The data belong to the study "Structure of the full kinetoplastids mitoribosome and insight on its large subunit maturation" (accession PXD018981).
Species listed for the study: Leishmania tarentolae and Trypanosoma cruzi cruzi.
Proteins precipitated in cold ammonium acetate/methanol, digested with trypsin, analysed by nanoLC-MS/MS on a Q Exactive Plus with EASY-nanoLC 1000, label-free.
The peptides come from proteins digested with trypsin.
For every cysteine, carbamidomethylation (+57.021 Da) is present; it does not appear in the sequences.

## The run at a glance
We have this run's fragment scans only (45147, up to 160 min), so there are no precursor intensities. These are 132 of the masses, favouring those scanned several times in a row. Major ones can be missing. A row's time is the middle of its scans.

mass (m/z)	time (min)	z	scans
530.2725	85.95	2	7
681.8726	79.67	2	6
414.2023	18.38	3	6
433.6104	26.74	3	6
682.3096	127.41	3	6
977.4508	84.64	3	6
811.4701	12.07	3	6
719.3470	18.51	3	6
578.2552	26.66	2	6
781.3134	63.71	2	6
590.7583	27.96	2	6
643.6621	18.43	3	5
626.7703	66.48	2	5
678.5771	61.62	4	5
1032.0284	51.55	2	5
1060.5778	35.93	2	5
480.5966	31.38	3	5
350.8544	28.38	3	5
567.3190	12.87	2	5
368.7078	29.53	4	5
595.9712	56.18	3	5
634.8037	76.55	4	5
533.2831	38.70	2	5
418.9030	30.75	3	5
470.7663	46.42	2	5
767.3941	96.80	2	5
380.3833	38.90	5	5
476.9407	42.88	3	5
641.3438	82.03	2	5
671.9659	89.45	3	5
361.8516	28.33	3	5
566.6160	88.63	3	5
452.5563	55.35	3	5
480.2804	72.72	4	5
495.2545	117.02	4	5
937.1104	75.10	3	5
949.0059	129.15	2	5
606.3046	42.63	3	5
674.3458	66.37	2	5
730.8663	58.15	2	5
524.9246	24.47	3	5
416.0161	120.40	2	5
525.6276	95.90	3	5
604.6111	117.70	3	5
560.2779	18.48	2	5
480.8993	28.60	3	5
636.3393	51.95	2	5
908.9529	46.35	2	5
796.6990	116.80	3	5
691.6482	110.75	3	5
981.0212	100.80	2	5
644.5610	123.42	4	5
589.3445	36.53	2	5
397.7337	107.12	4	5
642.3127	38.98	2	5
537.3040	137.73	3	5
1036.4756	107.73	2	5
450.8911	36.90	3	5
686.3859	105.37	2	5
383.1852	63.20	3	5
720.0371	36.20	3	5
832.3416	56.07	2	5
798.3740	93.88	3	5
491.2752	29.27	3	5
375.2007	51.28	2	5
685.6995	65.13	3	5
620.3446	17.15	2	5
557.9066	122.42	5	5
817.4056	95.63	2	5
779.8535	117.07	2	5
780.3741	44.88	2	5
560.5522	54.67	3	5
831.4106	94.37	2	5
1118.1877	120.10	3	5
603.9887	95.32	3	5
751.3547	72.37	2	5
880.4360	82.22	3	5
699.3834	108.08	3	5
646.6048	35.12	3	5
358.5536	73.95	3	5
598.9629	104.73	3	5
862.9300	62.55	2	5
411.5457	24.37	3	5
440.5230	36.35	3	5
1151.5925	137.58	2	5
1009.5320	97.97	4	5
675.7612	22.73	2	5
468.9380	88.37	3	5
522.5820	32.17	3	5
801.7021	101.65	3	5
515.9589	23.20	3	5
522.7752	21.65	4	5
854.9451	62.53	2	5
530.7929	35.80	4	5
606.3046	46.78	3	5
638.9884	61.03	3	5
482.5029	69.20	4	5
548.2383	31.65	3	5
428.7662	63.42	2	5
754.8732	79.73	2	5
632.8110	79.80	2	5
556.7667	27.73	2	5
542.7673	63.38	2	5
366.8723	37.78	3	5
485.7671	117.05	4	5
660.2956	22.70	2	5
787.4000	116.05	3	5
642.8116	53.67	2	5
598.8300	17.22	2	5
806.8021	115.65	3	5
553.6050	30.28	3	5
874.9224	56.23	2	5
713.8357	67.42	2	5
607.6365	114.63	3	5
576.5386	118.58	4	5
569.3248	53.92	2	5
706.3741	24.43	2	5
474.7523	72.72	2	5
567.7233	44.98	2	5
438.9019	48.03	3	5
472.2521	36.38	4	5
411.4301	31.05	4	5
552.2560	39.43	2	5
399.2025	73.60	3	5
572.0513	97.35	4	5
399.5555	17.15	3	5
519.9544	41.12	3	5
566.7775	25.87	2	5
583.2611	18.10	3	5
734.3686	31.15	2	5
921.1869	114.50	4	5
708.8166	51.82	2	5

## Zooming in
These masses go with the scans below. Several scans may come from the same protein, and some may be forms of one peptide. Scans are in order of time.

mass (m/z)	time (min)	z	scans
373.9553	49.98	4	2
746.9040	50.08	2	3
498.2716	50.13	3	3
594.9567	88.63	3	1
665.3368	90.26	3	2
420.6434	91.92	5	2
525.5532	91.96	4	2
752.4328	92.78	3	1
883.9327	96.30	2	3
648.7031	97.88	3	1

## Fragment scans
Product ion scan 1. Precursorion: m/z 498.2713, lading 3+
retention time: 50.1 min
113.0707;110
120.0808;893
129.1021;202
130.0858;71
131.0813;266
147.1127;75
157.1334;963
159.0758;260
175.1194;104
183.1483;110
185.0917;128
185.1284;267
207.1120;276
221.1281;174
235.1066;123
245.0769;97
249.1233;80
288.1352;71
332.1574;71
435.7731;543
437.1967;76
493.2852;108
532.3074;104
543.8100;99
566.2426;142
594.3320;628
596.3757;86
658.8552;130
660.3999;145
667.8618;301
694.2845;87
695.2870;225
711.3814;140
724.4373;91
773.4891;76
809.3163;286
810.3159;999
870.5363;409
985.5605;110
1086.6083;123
Ions assigned: 147.1127 [y1], 532.3074 [y4], 660.3999 [y5], 773.4891 [y6], 870.5363 [y7], 435.7731 [y7^2], 985.5605 [y8], 493.2852 [y8^2], 1086.6083 [y9], 543.8100 [y9^2], 594.3320 [y10^2], 667.8618 [y11^2], 711.3814 [y12^2], 159.0758 [b2], 129.1021 [y1-H2O], 130.0858 [y1-NH3], 658.8552 [y11-H2O^2], 288.1352 [b3-H2O], 131.0813 [a2], 207.1120 [int. SF-CO], 221.1281 [int. FT-CO], 235.1066 [int. SF], 249.1233 [int. FT], 596.3757 [int. PLKEK], 120.0808 [immonium F]
Match: ASFTTDPLKEKQK
P(correct): 0.99
Other contenders: n/a
Source protein: Uncharacterized protein (C3747_264g21, A0A2V2VJD3, Trypanosoma cruzi)

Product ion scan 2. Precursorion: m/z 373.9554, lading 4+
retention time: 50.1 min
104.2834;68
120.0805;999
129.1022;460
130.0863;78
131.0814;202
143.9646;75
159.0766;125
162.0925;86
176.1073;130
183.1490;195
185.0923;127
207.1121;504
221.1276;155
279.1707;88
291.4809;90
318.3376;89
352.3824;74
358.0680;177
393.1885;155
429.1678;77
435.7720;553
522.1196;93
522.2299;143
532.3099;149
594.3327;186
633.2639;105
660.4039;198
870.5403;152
The same neutral mass as scan 1, in a different charge state and at about the same time. Shared peaks include that scan's b2, y4, y5, y7, y7^2 and y10^2.
Ions assigned: 532.3099 [y4], 660.4039 [y5], 870.5403 [y7], 435.7720 [y7^2], 594.3327 [y10^2], 159.0766 [b2], 129.1022 [y1-H2O], 130.0863 [y1-NH3], 131.0814 [a2], 120.0805 [immonium F]
Match: ASFTTDPLKEKQK
P(correct): 0.90
Other contenders: n/a
Source protein: Uncharacterized protein (C3747_264g21, A0A2V2VJD3, Trypanosoma cruzi)

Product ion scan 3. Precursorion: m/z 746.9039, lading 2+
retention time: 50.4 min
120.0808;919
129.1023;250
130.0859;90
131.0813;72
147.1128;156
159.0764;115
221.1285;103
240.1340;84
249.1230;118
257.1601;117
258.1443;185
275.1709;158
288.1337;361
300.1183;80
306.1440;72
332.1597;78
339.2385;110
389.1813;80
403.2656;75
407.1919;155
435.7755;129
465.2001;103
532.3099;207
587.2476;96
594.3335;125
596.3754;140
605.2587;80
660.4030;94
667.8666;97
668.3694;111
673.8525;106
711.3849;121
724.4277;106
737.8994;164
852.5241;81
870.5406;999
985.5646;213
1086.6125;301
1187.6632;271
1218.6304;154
The same neutral mass as scan 2, at another charge and at about the same time. Recurring here: scan 2's b2, y4, y5, y7, y7^2 and y10^2.
Ions assigned: 147.1128 [y1], 275.1709 [y2], 403.2656 [y3], 532.3099 [y4], 660.4030 [y5], 870.5406 [y7], 435.7755 [y7^2], 985.5646 [y8], 1086.6125 [y9], 1187.6632 [y10], 594.3335 [y10^2], 667.8666 [y11^2], 711.3849 [y12^2], 159.0764 [b2], 306.1440 [b3], 407.1919 [b4], 1218.6304 [b11], 673.8525 [b12^2], 129.1023 [y1-H2O], 130.0859 [y1-NH3], 257.1601 [y2-H2O], 258.1443 [y2-NH3], 852.5241 [y7-H2O], 288.1337 [b3-H2O], 389.1813 [b4-H2O], 605.2587 [b6-H2O], 131.0813 [a2], 737.8994 [prec-H2O^2], 221.1285 [int. FT-CO], 249.1230 [int. FT], 339.2385 [int. PLK], 465.2001 [int. FTTD], 596.3754 [int. PLKEK], 120.0808 [immonium F], 668.3694 [y11^2+i]
Match: ASFTTDPLKEKQK
P(correct): 0.99
Other contenders: n/a
Source protein: Uncharacterized protein (C3747_264g21, A0A2V2VJD3, Trypanosoma cruzi)

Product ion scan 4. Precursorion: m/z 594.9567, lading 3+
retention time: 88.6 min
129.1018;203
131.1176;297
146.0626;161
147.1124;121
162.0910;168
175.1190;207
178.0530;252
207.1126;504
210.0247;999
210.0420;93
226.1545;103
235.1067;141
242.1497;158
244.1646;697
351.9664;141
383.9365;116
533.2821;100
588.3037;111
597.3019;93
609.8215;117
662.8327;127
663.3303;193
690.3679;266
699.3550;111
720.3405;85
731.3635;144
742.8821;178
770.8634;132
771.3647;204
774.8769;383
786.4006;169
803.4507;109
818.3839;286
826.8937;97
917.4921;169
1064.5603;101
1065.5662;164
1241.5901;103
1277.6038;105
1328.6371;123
Ions assigned: 147.1124 [y1], 244.1646 [y2], 609.8215 [y10^2], 731.3635 [y13^2], 774.8769 [y14^2], 235.1067 [b2], 129.1018 [y1-H2O], 226.1545 [y2-H2O], 742.8821 [y14-CH4SO^2], 207.1126 [a2]
Match: FSSGGEAM[Oxidation]REVQMIPK
P(correct): 0.30
Other contenders: FSSGGEAM[Oxidation]REVQMLPK [0.30]; FSSGGEAMREVQM[Oxidation]IPK [0.30]
Source protein: Uncharacterized protein (C3747_264g21, A0A2V2VJD3, Trypanosoma cruzi)
Likely also present: LQTDMEFNLSHYKR, 3+, precursor 594.62. Ions: 175.1190 [y1], 242.1497 [b2], 690.3679 [y5], 803.4507 [y6], 917.4921 [y7], 1064.5603 [y8]

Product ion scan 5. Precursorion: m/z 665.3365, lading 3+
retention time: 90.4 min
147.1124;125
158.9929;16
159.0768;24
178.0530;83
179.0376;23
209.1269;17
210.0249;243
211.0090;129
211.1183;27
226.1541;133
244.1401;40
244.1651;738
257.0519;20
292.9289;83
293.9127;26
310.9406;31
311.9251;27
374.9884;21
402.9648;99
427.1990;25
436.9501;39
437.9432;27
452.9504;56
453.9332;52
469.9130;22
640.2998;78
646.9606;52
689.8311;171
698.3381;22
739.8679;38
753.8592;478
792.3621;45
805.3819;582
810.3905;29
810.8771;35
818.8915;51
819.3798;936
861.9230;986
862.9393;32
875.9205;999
Ions assigned: 147.1124 [y1], 244.1651 [y2], 810.3905 [y15^2], 792.3621 [b8], 640.2998 [b12^2], 689.8311 [b13^2], 753.8592 [b14^2], 819.3798 [b15^2], 875.9205 [b16^2], 226.1541 [y2-H2O], 211.1183 [b2-NH3]
Match: ARFSSGGEAMREVQMIPK
P(correct): 0.45
Other contenders: ARFSSGGEAMREVQMLPK [0.45]
Source protein: Uncharacterized protein (C3747_264g21, A0A2V2VJD3, Trypanosoma cruzi)

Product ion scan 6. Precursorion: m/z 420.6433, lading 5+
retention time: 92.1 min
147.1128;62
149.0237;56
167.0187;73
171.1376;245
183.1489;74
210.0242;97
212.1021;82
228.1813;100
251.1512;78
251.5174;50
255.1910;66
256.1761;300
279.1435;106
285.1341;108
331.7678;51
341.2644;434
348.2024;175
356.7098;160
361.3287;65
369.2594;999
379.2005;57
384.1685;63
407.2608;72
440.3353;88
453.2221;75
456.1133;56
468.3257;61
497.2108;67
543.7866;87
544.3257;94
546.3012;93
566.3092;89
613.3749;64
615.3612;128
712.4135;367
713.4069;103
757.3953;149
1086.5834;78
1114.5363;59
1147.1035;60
Ions assigned: 147.1128 [y1], 407.2608 [y3], 544.3257 [y4], 615.3612 [y5], 712.4135 [y6], 356.7098 [y6^2], 1086.5834 [y9], 543.7866 [y9^2], 256.1761 [b2], 369.2594 [b3], 468.3257 [b4], 348.2024 [y6-NH3^2], 228.1813 [a2], 341.2644 [a3], 440.3353 [a4], 212.1021 [int. PN], 251.1512 [int. IH], 285.1341 [int. HF], 453.2221 [int. PAHF], 546.3012 [int. PIHPT], 566.3092 [int. PAHFI]
Match: RVIVPIHPTPNYPAHFIK
P(correct): 0.99
Other contenders: n/a
Source protein: Uncharacterized protein (C3747_264g21, A0A2V2VJD3, Trypanosoma cruzi)

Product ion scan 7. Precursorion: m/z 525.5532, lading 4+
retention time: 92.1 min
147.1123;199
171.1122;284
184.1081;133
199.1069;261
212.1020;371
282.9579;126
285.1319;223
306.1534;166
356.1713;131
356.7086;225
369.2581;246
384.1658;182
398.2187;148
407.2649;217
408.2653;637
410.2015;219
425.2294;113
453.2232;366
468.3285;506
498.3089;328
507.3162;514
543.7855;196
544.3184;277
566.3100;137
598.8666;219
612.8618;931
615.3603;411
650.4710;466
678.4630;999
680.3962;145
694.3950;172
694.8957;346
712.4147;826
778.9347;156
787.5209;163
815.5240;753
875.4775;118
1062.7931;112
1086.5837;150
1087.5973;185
The same neutral mass as scan 6, at another charge and at about the same time. Shared peaks include scan 6's y1, y3, y4, y5, y6, y6^2, y9 and y9^2.
Ions assigned: 147.1123 [y1], 407.2649 [y3], 544.3184 [y4], 615.3603 [y5], 712.4147 [y6], 356.7086 [y6^2], 875.4775 [y7], 1086.5837 [y9], 543.7855 [y9^2], 369.2581 [b3], 468.3285 [b4], 678.4630 [b6], 815.5240 [b7], 408.2653 [b7^2], 507.3162 [b9^2], 612.8618 [b11^2], 694.3950 [b12^2], 498.3089 [b9-H2O^2], 650.4710 [a6], 171.1122 [int. PT-CO], 184.1081 [int. PN-CO], 199.1069 [int. PT], 212.1020 [int. PN], 285.1319 [int. HF], 306.1534 [int. PAH], 356.1713 [int. AHF], 398.2187 [int. HFI], 410.2015 [int. PTPN], 453.2232 [int. PAHF], 566.3100 [int. PAHFI]
Match: RVIVPIHPTPNYPAHFIK
P(correct): 0.99
Other contenders: n/a
Source protein: Uncharacterized protein (C3747_264g21, A0A2V2VJD3, Trypanosoma cruzi)

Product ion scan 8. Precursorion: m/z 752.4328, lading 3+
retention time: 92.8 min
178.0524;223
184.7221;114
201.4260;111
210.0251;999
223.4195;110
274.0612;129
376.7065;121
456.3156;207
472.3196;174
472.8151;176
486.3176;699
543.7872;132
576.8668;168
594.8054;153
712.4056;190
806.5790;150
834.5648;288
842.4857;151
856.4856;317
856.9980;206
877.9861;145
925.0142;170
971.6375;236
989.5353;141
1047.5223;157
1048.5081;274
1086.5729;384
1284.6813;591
Against scan 7, this peptide measures about 156.09 Da heavier. The peaks in common include that scan's y6, y9 and y9^2. Moved by the same mass, divided by the ion's charge: scan 7's b6 to 834.5648 (b7 here), b7 to 971.6375 (b8 here), b7^2 to 486.3176 (b8^2 here).
Ions assigned: 712.4056 [y6], 989.5353 [y8], 1086.5729 [y9], 543.7872 [y9^2], 1284.6813 [y11], 834.5648 [b7], 971.6375 [b8], 486.3176 [b8^2], 856.4856 [b15^2], 925.0142 [b16^2]
Match: RRVIVPIHPTPNYPAHFIK
P(correct): 0.90
Other contenders: n/a
Source protein: Uncharacterized protein (C3747_264g21, A0A2V2VJD3, Trypanosoma cruzi)

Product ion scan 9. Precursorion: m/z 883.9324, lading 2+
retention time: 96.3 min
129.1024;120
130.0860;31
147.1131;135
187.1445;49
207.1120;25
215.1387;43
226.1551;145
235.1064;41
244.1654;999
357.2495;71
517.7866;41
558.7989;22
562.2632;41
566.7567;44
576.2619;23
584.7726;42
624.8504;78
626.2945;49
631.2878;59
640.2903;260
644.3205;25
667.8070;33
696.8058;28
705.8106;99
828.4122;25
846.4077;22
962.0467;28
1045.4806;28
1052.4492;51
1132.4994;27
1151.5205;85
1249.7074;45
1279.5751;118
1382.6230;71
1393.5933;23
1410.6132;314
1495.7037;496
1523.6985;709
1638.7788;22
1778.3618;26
Ions assigned: 147.1131 [y1], 244.1654 [y2], 357.2495 [y3], 235.1064 [b2], 1052.4492 [b10], 1151.5205 [b11], 576.2619 [b11^2], 1279.5751 [b12], 640.2903 [b12^2], 1410.6132 [b13], 705.8106 [b13^2], 1523.6985 [b14], 129.1024 [y1-H2O], 130.0860 [y1-NH3], 226.1551 [y2-H2O], 631.2878 [b12-H2O^2], 1393.5933 [b13-NH3], 696.8058 [b13-H2O^2], 207.1120 [a2], 1382.6230 [a13], 1495.7037 [a14]
Match: FSSGGEAMREVQMIPK
P(correct): 0.45
Other contenders: FSSGGEAMREVQMLPK [0.45]
Source protein: Uncharacterized protein (C3747_264g21, A0A2V2VJD3, Trypanosoma cruzi)

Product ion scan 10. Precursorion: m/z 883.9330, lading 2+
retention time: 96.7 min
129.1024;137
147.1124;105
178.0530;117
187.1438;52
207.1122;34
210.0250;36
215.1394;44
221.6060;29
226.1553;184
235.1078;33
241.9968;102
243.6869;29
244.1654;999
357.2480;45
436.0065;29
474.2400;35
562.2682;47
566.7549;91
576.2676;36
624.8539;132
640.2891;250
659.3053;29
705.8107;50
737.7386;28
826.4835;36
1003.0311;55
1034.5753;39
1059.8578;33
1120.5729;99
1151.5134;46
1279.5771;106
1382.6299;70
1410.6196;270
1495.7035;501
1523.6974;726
Ions assigned: 147.1124 [y1], 244.1654 [y2], 357.2480 [y3], 235.1078 [b2], 1151.5134 [b11], 576.2676 [b11^2], 1279.5771 [b12], 640.2891 [b12^2], 1410.6196 [b13], 705.8107 [b13^2], 1523.6974 [b14], 129.1024 [y1-H2O], 226.1553 [y2-H2O], 207.1122 [a2], 1495.7035 [a14]
Match: FSSGGEAMREVQMIPK
P(correct): 0.45
Other contenders: FSSGGEAMREVQMLPK [0.45]
Source protein: Uncharacterized protein (C3747_264g21, A0A2V2VJD3, Trypanosoma cruzi)

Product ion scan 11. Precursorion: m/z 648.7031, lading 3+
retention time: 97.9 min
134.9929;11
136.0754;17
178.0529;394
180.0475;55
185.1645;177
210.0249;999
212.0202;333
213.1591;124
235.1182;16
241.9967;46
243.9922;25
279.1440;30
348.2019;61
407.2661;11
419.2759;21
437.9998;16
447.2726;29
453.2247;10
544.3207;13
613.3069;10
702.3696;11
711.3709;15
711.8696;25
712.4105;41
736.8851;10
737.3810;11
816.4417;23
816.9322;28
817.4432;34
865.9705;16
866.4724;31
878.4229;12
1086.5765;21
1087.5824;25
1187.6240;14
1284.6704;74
Ions assigned: 407.2661 [y3], 544.3207 [y4], 712.4105 [y6], 1086.5765 [y9], 1187.6240 [y10], 1284.6704 [y11], 711.3709 [y12^2], 816.4417 [y14^2], 865.9705 [y15^2], 213.1591 [b2], 348.2019 [y6-NH3^2], 702.3696 [y12-H2O^2], 185.1645 [a2], 447.2726 [int. VPIH], 453.2247 [int. PAHF], 136.0754 [immonium Y], 711.8696 [y12^2+i], 866.4724 [y15^2+i], 1087.5824 [y9+i]
Match: VIVPIHPTPNYPAHFIK at M+1
P(correct): 0.99
Other contenders: n/a
Source protein: Uncharacterized protein (C3747_264g21, A0A2V2VJD3, Trypanosoma cruzi)

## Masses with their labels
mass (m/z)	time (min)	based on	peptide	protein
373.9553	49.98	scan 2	ASFTTDPLKEKQK	Uncharacterized protein (A0A2V2VJD3)
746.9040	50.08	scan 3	ASFTTDPLKEKQK	Uncharacterized protein (A0A2V2VJD3)
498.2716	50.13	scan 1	ASFTTDPLKEKQK	Uncharacterized protein (A0A2V2VJD3)
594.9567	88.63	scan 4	FSSGGEAM[Oxidation]REVQMIPK (site uncertain)	Uncharacterized protein (A0A2V2VJD3)
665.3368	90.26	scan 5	ARFSSGGEAMREVQMIPK (I or L uncertain)	Uncharacterized protein (A0A2V2VJD3)
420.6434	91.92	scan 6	RVIVPIHPTPNYPAHFIK	Uncharacterized protein (A0A2V2VJD3)
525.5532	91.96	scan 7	RVIVPIHPTPNYPAHFIK	Uncharacterized protein (A0A2V2VJD3)
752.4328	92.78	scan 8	RRVIVPIHPTPNYPAHFIK	Uncharacterized protein (A0A2V2VJD3)
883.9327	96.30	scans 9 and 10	FSSGGEAMREVQMIPK (I or L uncertain)	Uncharacterized protein (A0A2V2VJD3)
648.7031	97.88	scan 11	VIVPIHPTPNYPAHFIK at M+1	Uncharacterized protein (A0A2V2VJD3)

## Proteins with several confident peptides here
- Scans 1, 2, 3, 4, 5, 6, 7, 8, 9, 10 and 11: 6 peptides of Uncharacterized protein (C3747_264g21, A0A2V2VJD3, Trypanosoma cruzi). These scans cover residues 18-67 of its 308 residues.